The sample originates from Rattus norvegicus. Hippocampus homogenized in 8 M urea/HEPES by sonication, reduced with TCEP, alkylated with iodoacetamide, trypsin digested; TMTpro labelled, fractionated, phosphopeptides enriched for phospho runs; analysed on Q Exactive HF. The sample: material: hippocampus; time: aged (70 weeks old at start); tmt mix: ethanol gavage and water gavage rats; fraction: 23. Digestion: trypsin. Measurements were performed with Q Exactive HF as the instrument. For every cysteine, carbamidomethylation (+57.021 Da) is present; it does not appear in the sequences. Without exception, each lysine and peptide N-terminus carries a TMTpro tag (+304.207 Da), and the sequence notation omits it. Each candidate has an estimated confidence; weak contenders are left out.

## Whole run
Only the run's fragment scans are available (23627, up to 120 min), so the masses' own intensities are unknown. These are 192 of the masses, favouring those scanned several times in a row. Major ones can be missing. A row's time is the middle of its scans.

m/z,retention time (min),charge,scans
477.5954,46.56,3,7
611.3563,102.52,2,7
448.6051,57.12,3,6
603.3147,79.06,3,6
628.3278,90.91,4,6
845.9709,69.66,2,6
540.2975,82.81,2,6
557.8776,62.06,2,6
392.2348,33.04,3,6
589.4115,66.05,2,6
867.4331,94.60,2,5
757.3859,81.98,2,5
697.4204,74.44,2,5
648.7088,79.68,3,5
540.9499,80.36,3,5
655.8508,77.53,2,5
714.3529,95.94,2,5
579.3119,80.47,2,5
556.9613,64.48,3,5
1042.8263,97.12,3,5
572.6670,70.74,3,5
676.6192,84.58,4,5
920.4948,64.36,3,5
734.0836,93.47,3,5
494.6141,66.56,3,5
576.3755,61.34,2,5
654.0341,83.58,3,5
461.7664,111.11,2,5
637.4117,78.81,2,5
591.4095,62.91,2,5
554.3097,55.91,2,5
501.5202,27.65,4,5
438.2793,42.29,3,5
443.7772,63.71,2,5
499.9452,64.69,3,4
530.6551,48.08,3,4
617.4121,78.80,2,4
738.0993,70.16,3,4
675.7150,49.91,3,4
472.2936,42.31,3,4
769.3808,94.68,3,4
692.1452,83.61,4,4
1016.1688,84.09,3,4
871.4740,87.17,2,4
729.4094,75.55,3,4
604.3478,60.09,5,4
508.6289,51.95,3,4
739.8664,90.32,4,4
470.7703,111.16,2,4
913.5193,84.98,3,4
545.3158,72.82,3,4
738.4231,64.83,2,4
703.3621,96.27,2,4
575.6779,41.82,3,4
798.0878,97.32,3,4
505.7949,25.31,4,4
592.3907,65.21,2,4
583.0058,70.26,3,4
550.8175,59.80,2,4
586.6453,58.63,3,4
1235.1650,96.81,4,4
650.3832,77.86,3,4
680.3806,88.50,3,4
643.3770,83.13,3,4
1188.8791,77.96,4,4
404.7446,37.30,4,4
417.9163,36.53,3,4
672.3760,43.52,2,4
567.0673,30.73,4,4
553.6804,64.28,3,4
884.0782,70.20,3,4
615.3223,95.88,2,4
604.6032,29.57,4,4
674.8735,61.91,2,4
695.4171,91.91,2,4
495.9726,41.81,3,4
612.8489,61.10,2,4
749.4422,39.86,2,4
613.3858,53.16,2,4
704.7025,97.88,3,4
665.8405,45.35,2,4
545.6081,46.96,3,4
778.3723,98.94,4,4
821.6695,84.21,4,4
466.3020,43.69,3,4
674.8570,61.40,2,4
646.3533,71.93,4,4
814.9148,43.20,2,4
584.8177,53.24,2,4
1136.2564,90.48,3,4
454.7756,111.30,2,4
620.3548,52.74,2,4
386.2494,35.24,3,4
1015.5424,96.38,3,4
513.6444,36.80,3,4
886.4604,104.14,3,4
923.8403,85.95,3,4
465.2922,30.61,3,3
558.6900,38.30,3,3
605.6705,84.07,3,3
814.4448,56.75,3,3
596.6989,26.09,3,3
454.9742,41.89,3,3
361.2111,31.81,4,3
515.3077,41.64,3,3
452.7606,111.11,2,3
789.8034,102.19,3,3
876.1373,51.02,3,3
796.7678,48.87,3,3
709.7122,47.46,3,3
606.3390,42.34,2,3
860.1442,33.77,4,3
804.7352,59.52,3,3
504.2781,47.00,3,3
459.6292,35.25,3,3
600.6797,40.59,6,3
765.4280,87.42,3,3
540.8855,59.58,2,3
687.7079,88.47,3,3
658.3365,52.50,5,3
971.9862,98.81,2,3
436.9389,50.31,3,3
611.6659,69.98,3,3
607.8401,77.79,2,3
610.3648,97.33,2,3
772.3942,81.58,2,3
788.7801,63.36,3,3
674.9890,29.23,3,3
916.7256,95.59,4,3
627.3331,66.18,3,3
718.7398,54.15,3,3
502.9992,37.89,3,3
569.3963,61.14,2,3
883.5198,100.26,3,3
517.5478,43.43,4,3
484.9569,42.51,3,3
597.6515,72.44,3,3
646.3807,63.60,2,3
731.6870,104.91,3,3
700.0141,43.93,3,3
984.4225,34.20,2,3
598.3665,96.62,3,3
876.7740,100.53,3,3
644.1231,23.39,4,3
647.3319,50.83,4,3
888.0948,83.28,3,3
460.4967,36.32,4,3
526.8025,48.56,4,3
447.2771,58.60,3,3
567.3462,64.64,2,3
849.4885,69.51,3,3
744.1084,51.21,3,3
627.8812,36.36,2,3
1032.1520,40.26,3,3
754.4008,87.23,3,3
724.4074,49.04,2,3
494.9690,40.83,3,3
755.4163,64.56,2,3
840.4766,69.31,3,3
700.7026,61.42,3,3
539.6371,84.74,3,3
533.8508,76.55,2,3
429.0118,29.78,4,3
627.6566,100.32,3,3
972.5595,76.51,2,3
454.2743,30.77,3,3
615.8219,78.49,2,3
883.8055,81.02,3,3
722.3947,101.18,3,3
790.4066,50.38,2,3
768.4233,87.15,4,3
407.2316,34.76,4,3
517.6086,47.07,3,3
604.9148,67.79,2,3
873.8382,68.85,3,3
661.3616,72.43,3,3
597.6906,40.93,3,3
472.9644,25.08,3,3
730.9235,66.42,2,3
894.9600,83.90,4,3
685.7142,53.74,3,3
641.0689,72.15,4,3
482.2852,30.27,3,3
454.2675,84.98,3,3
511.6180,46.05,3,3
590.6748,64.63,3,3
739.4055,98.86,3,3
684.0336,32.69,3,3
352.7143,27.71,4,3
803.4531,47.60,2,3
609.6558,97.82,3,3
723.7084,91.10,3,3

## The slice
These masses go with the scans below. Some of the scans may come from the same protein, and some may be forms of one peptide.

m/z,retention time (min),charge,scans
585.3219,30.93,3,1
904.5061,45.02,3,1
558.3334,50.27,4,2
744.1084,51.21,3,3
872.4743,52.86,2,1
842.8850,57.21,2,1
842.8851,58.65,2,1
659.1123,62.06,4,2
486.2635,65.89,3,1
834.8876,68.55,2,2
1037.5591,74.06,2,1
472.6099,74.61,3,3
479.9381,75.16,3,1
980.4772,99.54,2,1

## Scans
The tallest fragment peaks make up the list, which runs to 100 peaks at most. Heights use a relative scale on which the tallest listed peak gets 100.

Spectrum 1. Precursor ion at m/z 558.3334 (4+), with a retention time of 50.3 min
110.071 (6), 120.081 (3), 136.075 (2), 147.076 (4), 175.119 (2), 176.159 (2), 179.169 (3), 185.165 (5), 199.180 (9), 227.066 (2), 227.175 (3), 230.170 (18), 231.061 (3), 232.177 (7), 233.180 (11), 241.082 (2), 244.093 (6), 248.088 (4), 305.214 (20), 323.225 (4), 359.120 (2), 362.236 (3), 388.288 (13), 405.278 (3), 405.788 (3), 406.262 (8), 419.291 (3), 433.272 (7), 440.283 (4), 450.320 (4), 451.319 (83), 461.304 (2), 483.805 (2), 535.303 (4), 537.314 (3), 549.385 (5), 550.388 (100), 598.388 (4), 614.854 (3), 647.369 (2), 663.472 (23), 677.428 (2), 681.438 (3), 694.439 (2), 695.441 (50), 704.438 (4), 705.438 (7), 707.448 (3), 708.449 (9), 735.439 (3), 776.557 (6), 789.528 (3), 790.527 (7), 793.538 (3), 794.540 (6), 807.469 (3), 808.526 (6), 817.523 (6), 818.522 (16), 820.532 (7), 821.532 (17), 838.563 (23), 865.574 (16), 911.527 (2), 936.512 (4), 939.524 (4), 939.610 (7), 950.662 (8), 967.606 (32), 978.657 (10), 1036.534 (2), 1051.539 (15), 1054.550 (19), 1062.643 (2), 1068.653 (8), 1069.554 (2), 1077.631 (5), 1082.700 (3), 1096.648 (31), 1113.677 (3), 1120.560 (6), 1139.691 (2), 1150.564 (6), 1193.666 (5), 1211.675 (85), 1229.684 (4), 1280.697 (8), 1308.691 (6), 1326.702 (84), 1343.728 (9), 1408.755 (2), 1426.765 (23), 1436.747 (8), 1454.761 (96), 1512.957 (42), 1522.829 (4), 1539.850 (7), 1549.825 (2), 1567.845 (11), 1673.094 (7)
Fragment annotation: 199.180 = LI-CO internal, 227.175 = LI internal, 231.061 = DN(+0.98) internal, 244.093 = N(+0.98)Q internal, 305.214 = cleaved tag, 359.120 = DN(+0.98)Q internal, 406.262 = b1+, 451.319 = y1+, 550.388 = y2+, 663.472 = y3+, 776.557 = y4+, 821.532 = b2-NH3+, 838.563 = b2+, 939.610 = a3+, 967.606 = b3+, 1068.653 = a4+, 1096.648 = b4+, 1193.666 = b5-H2O+, 1211.675 = b5+, 1308.691 = b6-H2O+, 1326.702 = b6+, 1426.765 = a7+, 1436.747 = b7-H2O+, 1454.761 = b7+, 1539.850 = a8+, 1549.825 = b8-H2O+, 1567.845 = b8+
Peptide: TKEEDN(+0.98)QLIVK
Confidence: 0.98
Close rivals: none
From: CD82 antigen (Cd82, O70352)

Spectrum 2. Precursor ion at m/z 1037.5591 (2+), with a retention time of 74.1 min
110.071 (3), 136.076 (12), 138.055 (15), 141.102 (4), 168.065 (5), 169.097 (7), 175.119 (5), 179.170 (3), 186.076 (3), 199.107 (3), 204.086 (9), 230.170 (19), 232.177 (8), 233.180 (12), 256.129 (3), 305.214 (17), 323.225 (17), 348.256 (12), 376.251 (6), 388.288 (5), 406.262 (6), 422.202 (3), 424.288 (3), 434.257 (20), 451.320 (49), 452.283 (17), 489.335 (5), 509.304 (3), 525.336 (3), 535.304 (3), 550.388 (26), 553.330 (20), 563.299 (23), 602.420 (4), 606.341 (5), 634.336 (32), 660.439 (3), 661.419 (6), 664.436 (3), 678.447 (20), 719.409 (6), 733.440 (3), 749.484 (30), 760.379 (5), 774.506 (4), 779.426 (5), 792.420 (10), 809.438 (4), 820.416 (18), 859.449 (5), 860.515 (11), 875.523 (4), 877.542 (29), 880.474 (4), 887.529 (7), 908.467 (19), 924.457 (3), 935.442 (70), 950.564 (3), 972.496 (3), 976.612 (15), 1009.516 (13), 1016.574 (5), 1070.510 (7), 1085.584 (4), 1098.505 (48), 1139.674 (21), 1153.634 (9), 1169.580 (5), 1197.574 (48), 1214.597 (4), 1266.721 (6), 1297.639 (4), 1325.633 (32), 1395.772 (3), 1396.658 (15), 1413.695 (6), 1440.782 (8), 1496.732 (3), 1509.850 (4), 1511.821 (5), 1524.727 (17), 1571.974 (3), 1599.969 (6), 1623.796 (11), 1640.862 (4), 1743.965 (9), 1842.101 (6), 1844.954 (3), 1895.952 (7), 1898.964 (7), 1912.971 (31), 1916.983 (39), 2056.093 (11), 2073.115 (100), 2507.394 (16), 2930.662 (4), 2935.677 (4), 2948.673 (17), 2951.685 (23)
Fragment annotation: 136.076 = Imm-Y, 305.214 = cleaved tag, 406.262 = a1+, 434.257 = b1+, 451.320 = y1+, 535.304 = a2+, 550.388 = y2+, 563.299 = b2+, 606.341 = a3+, 634.336 = b3+, 660.439 = y3-H2O+, 661.419 = y3-NH3+, 678.447 = y3+, 749.484 = y4+, 792.420 = a4+, 820.416 = b4+, 860.515 = y5-NH3+, 877.542 = y5+, 935.442 = b5+, 976.612 = y6+, 1070.510 = a6+, 1098.505 = b6+, 1139.674 = y7+, 1169.580 = a7+, 1197.574 = b7+, 1297.639 = a8+, 1325.633 = b8+, 1396.658 = b9+, 1440.782 = y9+, 1496.732 = a10+, 1511.821 = y10+, 1524.727 = b10+, 1623.796 = b11+, 1640.862 = y11+
Peptide: EEAWDYVQAQVK
Confidence: 0.99
Close rivals: none
From: CD82 antigen (Cd82, O70352)

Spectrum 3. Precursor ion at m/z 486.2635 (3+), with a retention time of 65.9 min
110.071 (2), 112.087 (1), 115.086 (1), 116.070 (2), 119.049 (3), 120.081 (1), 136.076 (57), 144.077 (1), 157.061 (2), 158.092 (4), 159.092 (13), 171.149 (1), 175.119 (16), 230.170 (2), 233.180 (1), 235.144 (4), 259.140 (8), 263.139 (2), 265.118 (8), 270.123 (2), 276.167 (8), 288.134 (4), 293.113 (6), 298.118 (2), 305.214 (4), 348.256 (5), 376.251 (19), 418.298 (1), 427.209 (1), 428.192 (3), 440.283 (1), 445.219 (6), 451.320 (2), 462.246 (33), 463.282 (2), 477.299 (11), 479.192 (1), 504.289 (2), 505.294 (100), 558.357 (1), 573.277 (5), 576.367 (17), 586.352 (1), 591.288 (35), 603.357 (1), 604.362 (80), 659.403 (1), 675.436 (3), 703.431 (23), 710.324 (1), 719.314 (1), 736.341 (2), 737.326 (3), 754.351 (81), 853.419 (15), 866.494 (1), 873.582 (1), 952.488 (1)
Fragment annotation: 112.087 = Imm-R-NH3, 136.076 = Imm-Y, 158.092 = y1-NH3+, 159.092 = Imm-W, 175.119 = y1+, 235.144 = VY-CO internal, 259.140 = y2-NH3+, 263.139 = VY internal, 265.118 = YE-CO internal, 270.123 = WT-H2O internal, 276.167 = y2+, 288.134 = WT internal, 293.113 = YE internal, 305.214 = cleaved tag, 348.256 = a1+, 376.251 = b1+, 427.209 = y6++, 445.219 = y3-NH3+, 462.246 = y3+, 477.299 = a2+, 479.192 = YEW internal, 505.294 = b2+, 573.277 = y4-H2O+, 576.367 = a3+, 586.352 = b3-H2O+, 591.288 = y4+, 604.362 = b3+, 675.436 = a4+, 703.431 = b4+, 736.341 = y5-H2O+, 737.326 = y5-NH3+, 754.351 = y5+, 853.419 = y6+, 866.494 = b5+, 952.488 = y7+
Peptide: AEVVYEWTR
Confidence: 0.99
Close rivals: none
From: Gamma-aminobutyric acid receptor subunit alpha-1 (Gabra1, P62813)

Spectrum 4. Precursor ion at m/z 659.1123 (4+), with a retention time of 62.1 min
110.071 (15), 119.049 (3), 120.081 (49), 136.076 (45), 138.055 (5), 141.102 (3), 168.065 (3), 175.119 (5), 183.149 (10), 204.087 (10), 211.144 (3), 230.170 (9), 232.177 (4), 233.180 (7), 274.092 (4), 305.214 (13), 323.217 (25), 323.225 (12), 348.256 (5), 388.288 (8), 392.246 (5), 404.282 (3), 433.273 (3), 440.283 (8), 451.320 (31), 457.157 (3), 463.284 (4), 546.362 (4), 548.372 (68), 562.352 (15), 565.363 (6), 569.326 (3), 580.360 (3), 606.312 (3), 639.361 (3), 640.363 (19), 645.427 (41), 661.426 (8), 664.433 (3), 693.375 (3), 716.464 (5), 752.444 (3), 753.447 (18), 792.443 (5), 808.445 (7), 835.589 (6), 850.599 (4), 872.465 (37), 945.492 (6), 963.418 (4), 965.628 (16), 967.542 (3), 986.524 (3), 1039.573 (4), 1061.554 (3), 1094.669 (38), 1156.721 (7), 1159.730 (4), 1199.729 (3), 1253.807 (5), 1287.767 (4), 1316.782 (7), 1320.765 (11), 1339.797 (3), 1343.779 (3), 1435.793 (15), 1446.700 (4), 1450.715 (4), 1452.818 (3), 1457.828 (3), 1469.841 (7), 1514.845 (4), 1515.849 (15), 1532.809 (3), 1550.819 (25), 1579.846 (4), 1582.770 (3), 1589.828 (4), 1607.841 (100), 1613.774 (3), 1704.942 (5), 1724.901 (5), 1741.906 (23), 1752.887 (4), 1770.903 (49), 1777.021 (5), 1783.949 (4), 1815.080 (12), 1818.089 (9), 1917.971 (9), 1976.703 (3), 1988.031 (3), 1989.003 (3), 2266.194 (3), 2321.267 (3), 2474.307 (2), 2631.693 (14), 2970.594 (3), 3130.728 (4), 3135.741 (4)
Fragment annotation: 120.081 = Imm-F, 136.076 = Imm-Y, 305.214 = cleaved tag, 323.217 = y3++, 451.320 = y1+, 457.157 = PEDD internal, 548.372 = y2+, 645.427 = y3+, 716.464 = y4+, 850.599 = b2+, 965.628 = b3+, 1094.669 = b4+, 1320.765 = b6+, 1435.793 = b7+, 1532.809 = b8-H2O+, 1550.819 = b8+, 1579.846 = a9+, 1589.828 = b9-H2O+, 1607.841 = b9+, 1752.887 = b10-H2O+, 1770.903 = b10+, 1917.971 = b11+, 1989.003 = b12+
Peptide: IKDEPEDDGYFAPPK
Confidence: 0.99
Close rivals: none
From: DNA topoisomerase 1 (Top1, Q9WUL0)

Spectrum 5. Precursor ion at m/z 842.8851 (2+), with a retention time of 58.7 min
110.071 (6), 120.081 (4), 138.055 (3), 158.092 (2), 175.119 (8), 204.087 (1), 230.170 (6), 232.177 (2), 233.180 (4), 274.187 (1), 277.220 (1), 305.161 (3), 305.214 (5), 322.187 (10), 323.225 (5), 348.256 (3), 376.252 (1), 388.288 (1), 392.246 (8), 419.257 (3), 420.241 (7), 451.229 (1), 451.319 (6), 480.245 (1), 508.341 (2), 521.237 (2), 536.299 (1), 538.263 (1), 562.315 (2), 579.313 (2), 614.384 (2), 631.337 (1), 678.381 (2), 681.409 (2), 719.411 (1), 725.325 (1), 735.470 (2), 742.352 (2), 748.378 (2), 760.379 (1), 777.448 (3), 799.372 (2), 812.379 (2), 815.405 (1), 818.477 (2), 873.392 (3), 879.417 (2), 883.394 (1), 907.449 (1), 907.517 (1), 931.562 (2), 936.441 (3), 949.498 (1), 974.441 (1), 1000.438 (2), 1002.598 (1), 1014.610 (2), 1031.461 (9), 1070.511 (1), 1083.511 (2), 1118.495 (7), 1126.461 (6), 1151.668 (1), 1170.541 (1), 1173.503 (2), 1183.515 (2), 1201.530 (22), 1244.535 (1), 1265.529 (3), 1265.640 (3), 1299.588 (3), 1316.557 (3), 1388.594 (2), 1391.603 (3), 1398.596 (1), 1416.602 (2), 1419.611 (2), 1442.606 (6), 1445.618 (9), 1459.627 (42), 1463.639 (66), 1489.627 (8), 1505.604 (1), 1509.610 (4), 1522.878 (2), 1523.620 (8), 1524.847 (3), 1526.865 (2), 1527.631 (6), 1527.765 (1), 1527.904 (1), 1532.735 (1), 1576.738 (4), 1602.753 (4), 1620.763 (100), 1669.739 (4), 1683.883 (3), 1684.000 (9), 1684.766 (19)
Fragment annotation: 120.081 = Imm-F, 158.092 = y1-NH3+, 175.119 = y1+, 305.161 = y2-NH3+, 305.214 = cleaved tag, 322.187 = y2+, 392.246 = a1+, 420.241 = b1+, 451.229 = y3+, 521.237 = y4-NH3+, 538.263 = y4+, 725.325 = y6-NH3+, 742.352 = y6+, 748.378 = b5-CH4SO+, 812.379 = b5+, 873.392 = y7+, 879.417 = b6-CH4SO+, 936.441 = b7-CH4SO+, 974.441 = y8+, 1000.438 = b7+, 1031.461 = y9+, 1083.511 = b8-CH4SO+, 1118.495 = y10+, 1170.541 = b9-CH4SO+, 1201.530 = y11-CH4SO+, 1265.529 = y11+, 1299.588 = b10-CH4SO+, 1684.766 = parent+
Peptide: DM(+15.99)SGTMGFSEFR
Confidence: 0.90
Close rivals: none
From: Sorcin (Sri, A0ABK0LJ61)

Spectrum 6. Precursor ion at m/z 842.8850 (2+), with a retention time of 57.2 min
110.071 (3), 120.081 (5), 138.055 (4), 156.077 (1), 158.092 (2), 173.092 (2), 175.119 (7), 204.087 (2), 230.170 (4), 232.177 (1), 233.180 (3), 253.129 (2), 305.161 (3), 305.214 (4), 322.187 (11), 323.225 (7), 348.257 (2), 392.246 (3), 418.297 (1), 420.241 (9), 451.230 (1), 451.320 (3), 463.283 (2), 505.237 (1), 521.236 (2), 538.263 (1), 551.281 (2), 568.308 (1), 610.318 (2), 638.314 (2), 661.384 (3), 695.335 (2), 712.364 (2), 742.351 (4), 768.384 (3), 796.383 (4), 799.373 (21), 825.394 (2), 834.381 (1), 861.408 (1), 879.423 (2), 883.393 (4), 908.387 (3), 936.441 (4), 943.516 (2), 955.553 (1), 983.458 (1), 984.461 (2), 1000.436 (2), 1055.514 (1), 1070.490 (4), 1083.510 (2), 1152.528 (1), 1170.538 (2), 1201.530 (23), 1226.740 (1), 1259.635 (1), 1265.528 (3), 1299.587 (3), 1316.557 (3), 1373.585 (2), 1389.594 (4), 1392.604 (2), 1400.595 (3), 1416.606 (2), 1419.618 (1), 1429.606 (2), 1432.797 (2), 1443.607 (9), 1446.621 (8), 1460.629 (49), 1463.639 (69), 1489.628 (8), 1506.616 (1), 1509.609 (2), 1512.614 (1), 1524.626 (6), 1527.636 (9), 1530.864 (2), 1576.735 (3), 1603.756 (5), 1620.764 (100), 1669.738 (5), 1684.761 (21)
The same precursor as scan 5. A modification may sit on another residue here, which would move the fragments between the two sites. Recurring here: that scan's b1+, b7+, y1+, y2+, y3+, y4+, y6+ and y11+.
Fragment annotation: 120.081 = Imm-F, 158.092 = y1-NH3+, 175.119 = y1+, 305.161 = y2-NH3+, 305.214 = cleaved tag, 322.187 = y2+, 392.246 = a1+, 420.241 = b1+, 451.230 = y3+, 521.236 = y4-NH3+, 538.263 = y4+, 551.281 = b2+, 610.318 = a3+, 638.314 = b3+, 695.335 = b4+, 742.351 = y6+, 768.384 = a5+, 796.383 = b5+, 825.394 = y7-CH4SO+, 879.423 = b6-CH4SO+, 936.441 = b7-CH4SO+, 983.458 = y9-CH4SO+, 984.461 = y9-CH4SO+ isotope, 1000.436 = b7+, 1070.490 = y10-CH4SO+, 1083.510 = b8-CH4SO+, 1170.538 = b9-CH4SO+, 1201.530 = y11-CH4SO+, 1265.528 = y11+, 1299.587 = b10-CH4SO+, 1684.761 = parent+
Peptide: DMSGTM(+15.99)GFSEFR
Confidence: 0.90
Close rivals: none
From: Sorcin (Sri, A0ABK0LJ61)

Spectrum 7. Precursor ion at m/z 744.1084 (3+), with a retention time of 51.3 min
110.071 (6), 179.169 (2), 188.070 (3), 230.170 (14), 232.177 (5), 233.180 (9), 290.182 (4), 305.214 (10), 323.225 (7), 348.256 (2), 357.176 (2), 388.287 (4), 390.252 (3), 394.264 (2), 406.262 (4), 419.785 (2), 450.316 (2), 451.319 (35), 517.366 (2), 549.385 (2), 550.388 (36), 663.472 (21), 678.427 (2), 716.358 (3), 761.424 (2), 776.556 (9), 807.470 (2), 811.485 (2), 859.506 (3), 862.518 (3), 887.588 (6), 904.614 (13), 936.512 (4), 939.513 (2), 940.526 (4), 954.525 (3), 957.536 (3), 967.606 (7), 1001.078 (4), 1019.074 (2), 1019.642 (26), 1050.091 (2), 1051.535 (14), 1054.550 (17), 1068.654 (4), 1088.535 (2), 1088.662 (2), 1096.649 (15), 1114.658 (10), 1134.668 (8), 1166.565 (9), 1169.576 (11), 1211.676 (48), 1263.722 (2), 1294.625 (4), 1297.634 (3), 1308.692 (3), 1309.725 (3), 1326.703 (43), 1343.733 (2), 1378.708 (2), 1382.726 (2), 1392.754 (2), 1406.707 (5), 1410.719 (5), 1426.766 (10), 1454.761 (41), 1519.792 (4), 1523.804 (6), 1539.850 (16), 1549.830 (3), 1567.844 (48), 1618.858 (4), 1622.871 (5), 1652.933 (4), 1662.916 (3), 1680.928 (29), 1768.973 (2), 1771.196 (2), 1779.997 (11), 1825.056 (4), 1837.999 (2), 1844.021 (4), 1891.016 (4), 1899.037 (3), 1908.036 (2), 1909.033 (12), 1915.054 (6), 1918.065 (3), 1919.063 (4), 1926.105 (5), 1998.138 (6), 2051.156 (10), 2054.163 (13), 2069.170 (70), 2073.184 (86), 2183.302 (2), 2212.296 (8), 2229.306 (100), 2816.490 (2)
The same neutral mass as scan 1, in a different charge state. Shared peaks include that scan's b5+, b6+, b7+, b8+, y1+, y2+, y3+ and y4+.
Fragment annotation: 305.214 = cleaved tag, 357.176 = N(+0.98)QL internal, 406.262 = b1+, 419.785 = b2++, 451.319 = y1+, 550.388 = y2+, 663.472 = y3+, 776.556 = y4+, 887.588 = y5-NH3+, 904.614 = y5+, 967.606 = b3+, 1019.642 = y6+, 1068.654 = a4+, 1096.649 = b4+, 1134.668 = y7+, 1211.676 = b5+, 1263.722 = y8+, 1308.692 = b6-H2O+, 1326.703 = b6+, 1392.754 = y9+, 1426.766 = a7+, 1454.761 = b7+, 1539.850 = a8+, 1549.830 = b8-H2O+, 1567.844 = b8+, 1652.933 = a9+, 1662.916 = b9-H2O+, 1680.928 = b9+, 1779.997 = b10+, 1825.056 = y10+
Peptide: TKEEDN(+0.98)QLIVK
Confidence: 0.99
Close rivals: none
From: CD82 antigen (Cd82, O70352)

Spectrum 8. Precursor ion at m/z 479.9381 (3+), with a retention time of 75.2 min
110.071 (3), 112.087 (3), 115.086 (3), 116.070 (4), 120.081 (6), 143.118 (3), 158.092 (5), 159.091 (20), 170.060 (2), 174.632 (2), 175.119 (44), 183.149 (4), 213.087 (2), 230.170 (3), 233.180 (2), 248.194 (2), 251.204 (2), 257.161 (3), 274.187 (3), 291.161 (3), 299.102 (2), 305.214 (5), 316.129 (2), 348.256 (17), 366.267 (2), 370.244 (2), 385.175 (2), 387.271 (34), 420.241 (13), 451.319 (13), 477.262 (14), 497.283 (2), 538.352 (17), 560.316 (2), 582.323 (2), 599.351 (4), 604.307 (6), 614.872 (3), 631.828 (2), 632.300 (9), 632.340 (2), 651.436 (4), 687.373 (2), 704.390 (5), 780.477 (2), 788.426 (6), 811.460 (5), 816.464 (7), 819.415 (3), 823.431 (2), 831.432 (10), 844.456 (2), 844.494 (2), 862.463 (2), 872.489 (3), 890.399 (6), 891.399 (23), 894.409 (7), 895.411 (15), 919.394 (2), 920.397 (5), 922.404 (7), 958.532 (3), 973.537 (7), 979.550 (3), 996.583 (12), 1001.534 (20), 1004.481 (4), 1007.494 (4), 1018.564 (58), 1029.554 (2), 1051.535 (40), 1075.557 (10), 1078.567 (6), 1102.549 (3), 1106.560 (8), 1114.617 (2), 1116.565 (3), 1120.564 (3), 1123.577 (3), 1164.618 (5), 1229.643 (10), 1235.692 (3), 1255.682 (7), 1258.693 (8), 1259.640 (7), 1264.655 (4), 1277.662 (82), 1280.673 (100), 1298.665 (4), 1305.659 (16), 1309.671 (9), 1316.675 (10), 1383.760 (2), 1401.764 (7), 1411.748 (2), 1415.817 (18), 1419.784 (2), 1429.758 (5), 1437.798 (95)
Fragment annotation: 112.087 = Imm-R-NH3, 158.092 = y1-NH3+, 175.119 = y1+, 257.161 = y2-NH3+, 274.187 = y2+, 305.214 = cleaved tag, 370.244 = y3-NH3+, 387.271 = y3+, 420.241 = b1+, 477.262 = b2+, 604.307 = y5-NH3+, 704.390 = b5+, 831.432 = y8-NH3+, 1001.534 = y10-NH3+, 1018.564 = y10+, 1051.535 = b8+, 1164.618 = b9+, 1437.798 = parent+
Peptide: DGLGGLPDIVR with a sodium ion in place of a proton (+21.982 Da); the site is not settled
Confidence: 0.90
Close rivals: none
From: Ubiquitin carboxyl-terminal hydrolase (Usp5, A6ILL7)

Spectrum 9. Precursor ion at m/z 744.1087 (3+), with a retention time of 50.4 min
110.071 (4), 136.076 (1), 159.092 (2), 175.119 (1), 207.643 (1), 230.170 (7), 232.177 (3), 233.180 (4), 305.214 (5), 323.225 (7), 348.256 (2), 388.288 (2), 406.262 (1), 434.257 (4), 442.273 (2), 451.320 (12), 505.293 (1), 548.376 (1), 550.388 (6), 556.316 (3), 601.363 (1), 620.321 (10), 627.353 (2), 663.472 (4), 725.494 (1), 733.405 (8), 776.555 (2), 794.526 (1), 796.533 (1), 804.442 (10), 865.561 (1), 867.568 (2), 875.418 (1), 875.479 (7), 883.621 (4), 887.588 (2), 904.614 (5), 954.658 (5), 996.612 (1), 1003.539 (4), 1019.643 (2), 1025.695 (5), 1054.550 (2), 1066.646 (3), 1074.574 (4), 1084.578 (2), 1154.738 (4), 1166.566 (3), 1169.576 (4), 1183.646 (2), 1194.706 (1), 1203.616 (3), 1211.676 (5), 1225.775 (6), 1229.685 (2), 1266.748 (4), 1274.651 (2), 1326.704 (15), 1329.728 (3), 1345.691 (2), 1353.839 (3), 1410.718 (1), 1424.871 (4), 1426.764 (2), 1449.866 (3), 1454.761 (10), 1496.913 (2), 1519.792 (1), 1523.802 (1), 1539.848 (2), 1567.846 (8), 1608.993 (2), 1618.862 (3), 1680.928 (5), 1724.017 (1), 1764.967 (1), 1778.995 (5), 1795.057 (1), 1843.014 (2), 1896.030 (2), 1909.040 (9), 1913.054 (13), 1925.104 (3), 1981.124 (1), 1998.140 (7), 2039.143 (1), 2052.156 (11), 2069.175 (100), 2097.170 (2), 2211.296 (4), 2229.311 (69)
Same neutral mass as scan 1, in a different charge state and at about the same time. The peaks in common include that scan's b5+, b6+, b7+, b8+, y1+, y2+, y3+ and y4+.
Fragment annotation: 305.214 = cleaved tag, 406.262 = b1+, 451.320 = y1+, 550.388 = y2+, 663.472 = y3+, 776.555 = y4+, 887.588 = y5-NH3+, 904.614 = y5+, 1019.643 = y6+, 1211.676 = b5+, 1326.704 = b6+, 1426.764 = a7+, 1454.761 = b7+, 1539.848 = a8+, 1567.846 = b8+, 1680.928 = b9+
Peptide: TKEEDN(+0.98)QLIVK
Confidence: 0.99
Close rivals: none
From: CD82 antigen (Cd82, O70352)

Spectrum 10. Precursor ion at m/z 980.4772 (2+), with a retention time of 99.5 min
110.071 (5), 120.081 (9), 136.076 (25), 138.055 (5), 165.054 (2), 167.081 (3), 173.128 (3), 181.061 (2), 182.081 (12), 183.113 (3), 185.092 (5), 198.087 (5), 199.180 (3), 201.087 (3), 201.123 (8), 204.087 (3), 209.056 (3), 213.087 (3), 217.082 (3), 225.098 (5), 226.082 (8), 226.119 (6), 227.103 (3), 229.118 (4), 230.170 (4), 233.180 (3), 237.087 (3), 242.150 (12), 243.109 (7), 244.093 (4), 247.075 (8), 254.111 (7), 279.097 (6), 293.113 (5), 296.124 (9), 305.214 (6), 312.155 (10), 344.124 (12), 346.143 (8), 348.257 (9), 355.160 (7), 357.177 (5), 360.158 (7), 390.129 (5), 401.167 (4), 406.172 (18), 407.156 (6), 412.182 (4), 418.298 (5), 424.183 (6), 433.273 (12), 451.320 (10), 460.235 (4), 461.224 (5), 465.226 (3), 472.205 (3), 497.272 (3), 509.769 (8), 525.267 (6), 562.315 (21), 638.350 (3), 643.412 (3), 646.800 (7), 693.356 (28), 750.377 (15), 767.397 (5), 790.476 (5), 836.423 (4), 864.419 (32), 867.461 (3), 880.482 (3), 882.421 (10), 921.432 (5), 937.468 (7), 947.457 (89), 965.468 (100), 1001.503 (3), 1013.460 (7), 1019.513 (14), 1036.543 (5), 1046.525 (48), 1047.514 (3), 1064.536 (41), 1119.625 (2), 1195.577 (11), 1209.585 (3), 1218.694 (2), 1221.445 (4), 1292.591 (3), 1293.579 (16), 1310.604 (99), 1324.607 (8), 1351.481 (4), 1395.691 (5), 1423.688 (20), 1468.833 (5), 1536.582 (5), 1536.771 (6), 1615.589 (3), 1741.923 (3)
Fragment annotation: 136.076 = Imm-Y, 173.128 = TV-CO internal, 182.081 = y1+, 183.113 = TV-H2O internal, 201.123 = TV internal, 229.118 = DI internal, 242.150 = IQ internal, 243.109 = QN internal, 247.075 = MD internal, 279.097 = y2-NH3+, 296.124 = y2+, 305.214 = cleaved tag, 346.143 = VMD internal, 360.158 = MDI internal, 406.172 = y3-H2O+, 407.156 = y3-NH3+, 424.183 = y3+, 433.273 = b1+, 562.315 = b2+, 693.356 = b3+, 750.377 = b4+, 836.423 = a5+, 864.419 = b5+, 937.468 = a6+, 947.457 = b6-H2O+, 965.468 = b6+, 1036.543 = a7+, 1046.525 = b7-H2O+, 1047.514 = b7-NH3+, 1064.536 = b7+, 1195.577 = b8+, 1292.591 = b9-H2O+, 1293.579 = b9-NH3+, 1310.604 = b9+, 1395.691 = a10+, 1423.688 = b10+, 1536.771 = b11+
Peptide: QEMGNTVMDIIQNY
Confidence: 0.99
Close rivals: none
From: CD82 antigen (Cd82, O70352)

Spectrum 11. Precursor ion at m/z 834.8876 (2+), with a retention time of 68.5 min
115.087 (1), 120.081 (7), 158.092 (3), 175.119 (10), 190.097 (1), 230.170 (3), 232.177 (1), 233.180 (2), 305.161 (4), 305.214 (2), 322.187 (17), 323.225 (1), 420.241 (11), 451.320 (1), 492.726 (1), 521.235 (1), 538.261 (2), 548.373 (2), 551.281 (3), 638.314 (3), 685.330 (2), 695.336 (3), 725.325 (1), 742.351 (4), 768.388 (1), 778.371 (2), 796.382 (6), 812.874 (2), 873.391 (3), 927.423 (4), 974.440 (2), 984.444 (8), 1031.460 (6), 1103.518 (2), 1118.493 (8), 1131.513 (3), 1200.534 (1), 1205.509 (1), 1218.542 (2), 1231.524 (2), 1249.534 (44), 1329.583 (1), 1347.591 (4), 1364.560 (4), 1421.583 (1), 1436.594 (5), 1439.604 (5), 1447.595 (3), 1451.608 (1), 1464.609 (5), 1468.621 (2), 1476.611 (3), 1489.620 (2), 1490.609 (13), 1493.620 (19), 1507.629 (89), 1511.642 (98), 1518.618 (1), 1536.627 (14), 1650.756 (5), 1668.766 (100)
Compared with scan 6, this peptide measures about 15.99 Da lighter. Recurring here: scan 6's b2+, b3+, b4+, b5+, y1+, y2+, y4+ and y6+. Shifted by that mass: scan 6's b7+ to 984.444, y11+ to 1249.534.
Fragment annotation: 120.081 = Imm-F, 158.092 = y1-NH3+, 175.119 = y1+, 305.161 = y2-NH3+, 305.214 = cleaved tag, 322.187 = y2+, 420.241 = b1+, 521.235 = y4-NH3+, 538.261 = y4+, 551.281 = b2+, 638.314 = b3+, 685.330 = y5+, 695.336 = b4+, 725.325 = y6-NH3+, 742.351 = y6+, 768.388 = a5+, 778.371 = b5-H2O+, 796.382 = b5+, 873.391 = y7+, 927.423 = b6+, 974.440 = y8+, 984.444 = b7+, 1031.460 = y9+, 1103.518 = a8+, 1118.493 = y10+, 1131.513 = b8+, 1200.534 = b9-H2O+, 1218.542 = b9+, 1231.524 = y11-H2O+, 1249.534 = y11+, 1329.583 = b10-H2O+, 1347.591 = b10+, 1668.766 = parent+
Peptide: DMSGTMGFSEFR
Confidence: 0.99
Close rivals: none
From: Sorcin (Sri, A0ABK0LJ61)

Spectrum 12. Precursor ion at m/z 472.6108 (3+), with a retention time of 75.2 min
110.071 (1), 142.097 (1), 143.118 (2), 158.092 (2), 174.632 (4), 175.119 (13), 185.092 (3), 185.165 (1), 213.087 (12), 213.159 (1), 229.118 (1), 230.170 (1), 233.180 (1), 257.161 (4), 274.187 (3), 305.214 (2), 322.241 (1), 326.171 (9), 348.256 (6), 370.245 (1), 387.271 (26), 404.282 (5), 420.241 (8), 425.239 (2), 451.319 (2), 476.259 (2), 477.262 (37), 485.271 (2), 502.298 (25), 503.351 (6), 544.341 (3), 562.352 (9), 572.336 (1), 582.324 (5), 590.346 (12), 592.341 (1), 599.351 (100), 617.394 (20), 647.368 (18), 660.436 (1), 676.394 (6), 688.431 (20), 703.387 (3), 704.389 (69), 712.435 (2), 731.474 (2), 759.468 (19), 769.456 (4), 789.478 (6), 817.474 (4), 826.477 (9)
Compared with scan 8, the neutral mass is about 21.98 Da lighter. Shared peaks include scan 8's b1+, b2+, b5+, y1+, y2+ and y3+.
Fragment annotation: 158.092 = y1-NH3+, 175.119 = y1+, 185.092 = PD-CO internal, 185.165 = IV-CO internal, 213.087 = PD internal, 213.159 = IV internal, 229.118 = DI internal, 257.161 = y2-NH3+, 274.187 = y2+, 305.214 = cleaved tag, 326.171 = LPD internal, 370.245 = y3-NH3+, 387.271 = y3+, 420.241 = b1+, 425.239 = PDIV internal, 477.262 = b2+, 485.271 = y4-NH3+, 502.298 = y4+, 562.352 = a3+, 572.336 = b3-H2O+, 582.324 = y5-NH3+, 590.346 = b3+, 599.351 = y5+, 647.368 = b4+, 676.394 = a5+, 704.389 = b5+, 712.435 = y6+, 769.456 = y7+, 789.478 = a6+, 817.474 = b6+, 826.477 = y8+
Peptide: DGLGGLPDIVR
Confidence: 0.99
Close rivals: none
From: Ubiquitin carboxyl-terminal hydrolase (Usp5, A6ILL7)

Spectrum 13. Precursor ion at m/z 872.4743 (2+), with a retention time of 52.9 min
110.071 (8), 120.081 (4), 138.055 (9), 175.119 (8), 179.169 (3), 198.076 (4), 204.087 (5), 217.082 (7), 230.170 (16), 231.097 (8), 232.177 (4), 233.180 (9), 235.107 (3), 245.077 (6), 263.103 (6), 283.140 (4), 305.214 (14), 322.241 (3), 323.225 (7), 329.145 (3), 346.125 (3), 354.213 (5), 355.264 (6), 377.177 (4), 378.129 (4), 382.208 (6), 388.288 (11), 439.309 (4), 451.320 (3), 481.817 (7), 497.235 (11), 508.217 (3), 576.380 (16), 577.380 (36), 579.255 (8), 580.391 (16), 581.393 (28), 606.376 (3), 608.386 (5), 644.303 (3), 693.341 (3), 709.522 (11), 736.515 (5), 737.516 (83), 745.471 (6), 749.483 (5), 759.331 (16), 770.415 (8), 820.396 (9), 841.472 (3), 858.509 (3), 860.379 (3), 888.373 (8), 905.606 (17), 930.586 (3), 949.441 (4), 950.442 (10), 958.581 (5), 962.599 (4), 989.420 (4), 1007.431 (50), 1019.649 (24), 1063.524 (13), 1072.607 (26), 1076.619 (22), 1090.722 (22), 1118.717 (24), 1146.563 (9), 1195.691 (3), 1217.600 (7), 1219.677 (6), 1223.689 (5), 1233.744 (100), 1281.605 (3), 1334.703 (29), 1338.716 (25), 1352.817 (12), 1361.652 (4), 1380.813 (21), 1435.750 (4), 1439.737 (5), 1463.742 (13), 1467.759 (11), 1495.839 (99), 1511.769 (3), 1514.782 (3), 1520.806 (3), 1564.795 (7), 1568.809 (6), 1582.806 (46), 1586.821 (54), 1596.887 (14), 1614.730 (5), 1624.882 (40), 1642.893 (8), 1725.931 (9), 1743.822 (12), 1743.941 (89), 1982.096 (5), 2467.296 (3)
Fragment annotation: 120.081 = Imm-F, 231.097 = y2-H2O+, 283.140 = PAGG internal, 305.214 = cleaved tag, 329.145 = GGVD internal, 346.125 = y3-H2O+, 378.129 = DFD internal, 382.208 = PAGGV internal, 497.235 = PAGGVD internal, 709.522 = a1+, 737.516 = b1+, 905.606 = b3+, 989.420 = y10-H2O+, 1007.431 = y10+, 1019.649 = b5+, 1090.722 = a6+, 1118.717 = b6+, 1233.744 = b7+, 1352.817 = a8+, 1380.813 = b8+, 1495.839 = b9+, 1596.887 = a10+, 1624.882 = b10+, 1743.941 = parent+
Peptide: KPAGGVDFDET
Confidence: 0.99
Close rivals: none
From: PAXX, non-homologous end joining factor (Paxx, A0A0G2QC22)

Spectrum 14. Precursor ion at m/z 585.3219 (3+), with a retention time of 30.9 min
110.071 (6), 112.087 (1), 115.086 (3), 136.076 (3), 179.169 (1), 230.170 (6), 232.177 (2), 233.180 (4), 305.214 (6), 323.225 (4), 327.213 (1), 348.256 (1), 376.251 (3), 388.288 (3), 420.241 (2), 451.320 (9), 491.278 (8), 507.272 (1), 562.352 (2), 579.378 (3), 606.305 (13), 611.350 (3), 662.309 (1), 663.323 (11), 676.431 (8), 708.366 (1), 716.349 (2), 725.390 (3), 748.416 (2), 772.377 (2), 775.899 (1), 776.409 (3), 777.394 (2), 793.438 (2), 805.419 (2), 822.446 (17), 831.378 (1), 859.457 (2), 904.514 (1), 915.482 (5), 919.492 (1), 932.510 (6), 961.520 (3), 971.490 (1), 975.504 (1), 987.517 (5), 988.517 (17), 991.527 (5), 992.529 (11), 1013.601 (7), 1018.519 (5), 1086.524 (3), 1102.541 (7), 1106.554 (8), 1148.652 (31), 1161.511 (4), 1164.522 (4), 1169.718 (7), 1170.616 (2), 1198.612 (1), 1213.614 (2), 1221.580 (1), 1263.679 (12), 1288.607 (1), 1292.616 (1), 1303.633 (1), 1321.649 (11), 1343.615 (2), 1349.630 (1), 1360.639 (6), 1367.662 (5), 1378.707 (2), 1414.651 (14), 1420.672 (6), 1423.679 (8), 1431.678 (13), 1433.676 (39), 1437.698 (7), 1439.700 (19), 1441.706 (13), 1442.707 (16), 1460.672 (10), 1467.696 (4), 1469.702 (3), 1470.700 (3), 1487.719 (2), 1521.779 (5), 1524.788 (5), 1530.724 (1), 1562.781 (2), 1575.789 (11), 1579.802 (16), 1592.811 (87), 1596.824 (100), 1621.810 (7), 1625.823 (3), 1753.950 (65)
Fragment annotation: 112.087 = Imm-R-NH3, 305.214 = cleaved tag, 348.256 = a1+, 376.251 = b1+, 451.320 = y1+, 491.278 = b2+, 606.305 = b3+, 611.350 = y2+, 663.323 = b4+, 708.366 = y3-NH3+, 725.390 = y3+, 748.416 = a5+, 776.409 = b5+, 805.419 = y4-NH3+, 822.446 = y4+, 904.514 = a6+, 915.482 = b6-NH3+, 932.510 = b6+, 961.520 = y5-NH3+, 1148.652 = y7+, 1263.679 = y8+, 1303.633 = b9+, 1378.707 = y9+, 1753.950 = parent+
Peptide: ADDGLRPNCK
Confidence: 0.99
Close rivals: none
From: A-type voltage-gated potassium channel KCND3 (Kcnd3, Q62897)

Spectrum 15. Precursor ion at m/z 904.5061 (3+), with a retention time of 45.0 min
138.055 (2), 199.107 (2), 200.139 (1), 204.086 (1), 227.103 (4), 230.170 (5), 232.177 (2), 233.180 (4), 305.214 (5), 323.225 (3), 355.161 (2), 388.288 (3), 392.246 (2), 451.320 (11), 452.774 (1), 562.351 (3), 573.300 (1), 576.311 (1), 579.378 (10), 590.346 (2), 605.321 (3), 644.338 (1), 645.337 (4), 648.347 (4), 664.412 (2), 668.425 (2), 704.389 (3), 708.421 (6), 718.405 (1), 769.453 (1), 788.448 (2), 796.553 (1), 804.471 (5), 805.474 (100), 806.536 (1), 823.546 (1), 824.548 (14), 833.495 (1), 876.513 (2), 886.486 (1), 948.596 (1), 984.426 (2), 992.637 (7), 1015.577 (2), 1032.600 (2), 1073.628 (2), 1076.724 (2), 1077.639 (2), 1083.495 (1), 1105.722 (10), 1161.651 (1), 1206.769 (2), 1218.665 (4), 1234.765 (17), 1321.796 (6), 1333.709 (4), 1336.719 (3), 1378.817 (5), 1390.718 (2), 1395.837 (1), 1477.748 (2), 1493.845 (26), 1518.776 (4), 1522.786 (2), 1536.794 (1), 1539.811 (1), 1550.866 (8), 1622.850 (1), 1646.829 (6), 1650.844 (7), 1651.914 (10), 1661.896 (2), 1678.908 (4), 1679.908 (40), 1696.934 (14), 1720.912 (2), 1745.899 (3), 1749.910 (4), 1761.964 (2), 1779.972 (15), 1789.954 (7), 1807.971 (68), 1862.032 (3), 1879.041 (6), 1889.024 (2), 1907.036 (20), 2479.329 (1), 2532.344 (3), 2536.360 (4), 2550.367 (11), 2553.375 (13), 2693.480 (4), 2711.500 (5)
Fragment annotation: 199.107 = PE-CO internal, 227.103 = PE internal, 305.214 = cleaved tag, 355.161 = PEQ internal, 392.246 = b1+, 451.320 = y1+, 452.774 = y5++, 562.351 = y2-NH3+, 579.378 = y2+, 708.421 = y3+, 788.448 = y4-NH3+, 796.553 = a2+, 805.474 = y4+, 806.536 = b2-H2O+, 824.548 = b2+, 992.637 = b4+, 1015.577 = y6-NH3+, 1032.600 = y6+, 1105.722 = b5+, 1161.651 = y7+, 1206.769 = a6+, 1218.665 = y8+, 1234.765 = b6+, 1321.796 = b7+, 1378.817 = b8+, 1390.718 = y10+, 1477.748 = y11+, 1493.845 = b9+, 1550.866 = b10+, 1651.914 = a11+, 1661.896 = b11-H2O+, 1679.908 = b11+, 1779.972 = a12+, 1789.954 = b12-H2O+, 1807.971 = b12+, 1879.041 = a13+, 1889.024 = b13-H2O+, 1907.036 = b13+, 2711.500 = parent+
Peptide: SKPALESGDGEQVPEQK
Confidence: 0.99
Close rivals: none
From: Ubiquitin carboxyl-terminal hydrolase (Usp5, A6ILL7)

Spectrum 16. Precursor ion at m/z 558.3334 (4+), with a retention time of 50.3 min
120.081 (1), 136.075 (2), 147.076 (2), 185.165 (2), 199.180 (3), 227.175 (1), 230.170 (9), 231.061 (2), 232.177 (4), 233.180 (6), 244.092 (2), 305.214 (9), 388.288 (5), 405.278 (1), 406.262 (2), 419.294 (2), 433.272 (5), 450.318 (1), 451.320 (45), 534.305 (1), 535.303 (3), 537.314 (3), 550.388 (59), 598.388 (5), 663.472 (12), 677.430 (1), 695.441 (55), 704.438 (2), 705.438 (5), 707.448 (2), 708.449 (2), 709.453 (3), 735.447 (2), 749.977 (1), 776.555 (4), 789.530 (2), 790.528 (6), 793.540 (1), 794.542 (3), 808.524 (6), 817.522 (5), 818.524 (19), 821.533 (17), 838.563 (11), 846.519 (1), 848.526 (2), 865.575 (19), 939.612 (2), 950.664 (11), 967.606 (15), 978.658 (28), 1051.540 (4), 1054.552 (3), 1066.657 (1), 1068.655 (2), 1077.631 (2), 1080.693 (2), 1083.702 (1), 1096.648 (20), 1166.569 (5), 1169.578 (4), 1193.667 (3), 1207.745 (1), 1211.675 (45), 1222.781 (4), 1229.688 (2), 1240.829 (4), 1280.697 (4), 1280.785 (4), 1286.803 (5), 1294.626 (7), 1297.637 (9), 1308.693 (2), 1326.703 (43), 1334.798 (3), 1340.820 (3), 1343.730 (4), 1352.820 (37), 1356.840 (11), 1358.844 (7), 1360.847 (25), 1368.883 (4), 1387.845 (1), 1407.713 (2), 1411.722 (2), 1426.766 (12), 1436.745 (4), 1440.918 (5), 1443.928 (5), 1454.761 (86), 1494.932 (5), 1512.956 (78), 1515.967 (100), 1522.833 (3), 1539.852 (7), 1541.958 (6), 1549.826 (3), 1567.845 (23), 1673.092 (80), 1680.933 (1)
Same precursor as scan 1 and at about the same time. The peaks in common include scan 1's b5+, b6+, b7+, b8+, y1+, y2+, y3+ and y4+.
Fragment annotation: 305.214 = cleaved tag, 406.262 = b1+, 451.320 = y1+, 550.388 = y2+, 663.472 = y3+, 776.555 = y4+, 821.533 = b2-NH3+, 838.563 = b2+, 939.612 = a3+, 967.606 = b3+, 1068.655 = a4+, 1096.648 = b4+, 1193.667 = b5-H2O+, 1211.675 = b5+, 1308.693 = b6-H2O+, 1326.703 = b6+, 1426.766 = a7+, 1436.745 = b7-H2O+, 1454.761 = b7+, 1539.852 = a8+, 1549.826 = b8-H2O+, 1567.845 = b8+, 1680.933 = b9+
Peptide: TKEEDN(+0.98)QLIVK
Confidence: 0.98
Close rivals: none
From: CD82 antigen (Cd82, O70352)

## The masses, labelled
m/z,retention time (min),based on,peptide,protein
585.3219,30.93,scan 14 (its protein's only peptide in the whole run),ADDGLRPNCK,Kcnd3 (rests on one peptide)
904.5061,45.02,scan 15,SKPALESGDGEQVPEQK,Usp5
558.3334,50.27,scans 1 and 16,TKEEDN(+0.98)QLIVK,Cd82
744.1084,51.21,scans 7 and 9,TKEEDN(+0.98)QLIVK,Cd82
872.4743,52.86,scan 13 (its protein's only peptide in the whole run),KPAGGVDFDET,Paxx (rests on one peptide)
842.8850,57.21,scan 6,DMSGTM(+15.99)GFSEFR,Sri
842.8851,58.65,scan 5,DM(+15.99)SGTMGFSEFR,Sri
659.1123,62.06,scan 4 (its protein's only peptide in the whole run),IKDEPEDDGYFAPPK,Top1 (rests on one peptide)
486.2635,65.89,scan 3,AEVVYEWTR,Gabra1
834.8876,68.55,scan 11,DMSGTMGFSEFR,Sri
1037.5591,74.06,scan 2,EEAWDYVQAQVK,Cd82
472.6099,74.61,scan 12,DGLGGLPDIVR,Usp5
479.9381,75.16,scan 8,"DGLGGLPDIVR, carrying a sodium ion in place of a proton (+21.982 Da) at an undetermined site",Usp5
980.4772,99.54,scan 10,QEMGNTVMDIIQNY,Cd82

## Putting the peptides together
- Scans 1, 2, 7, 9, 10 and 16: 3 peptides of CD82 antigen (Cd82, O70352). These scans cover residues 115-128, 137-148 and 179-189 of its 266 residues.
- Scans 8, 12 and 15: 2 peptides of Ubiquitin carboxyl-terminal hydrolase (Usp5, A6ILL7). These scans cover residues 134-144 and 390-406 of its 858 residues.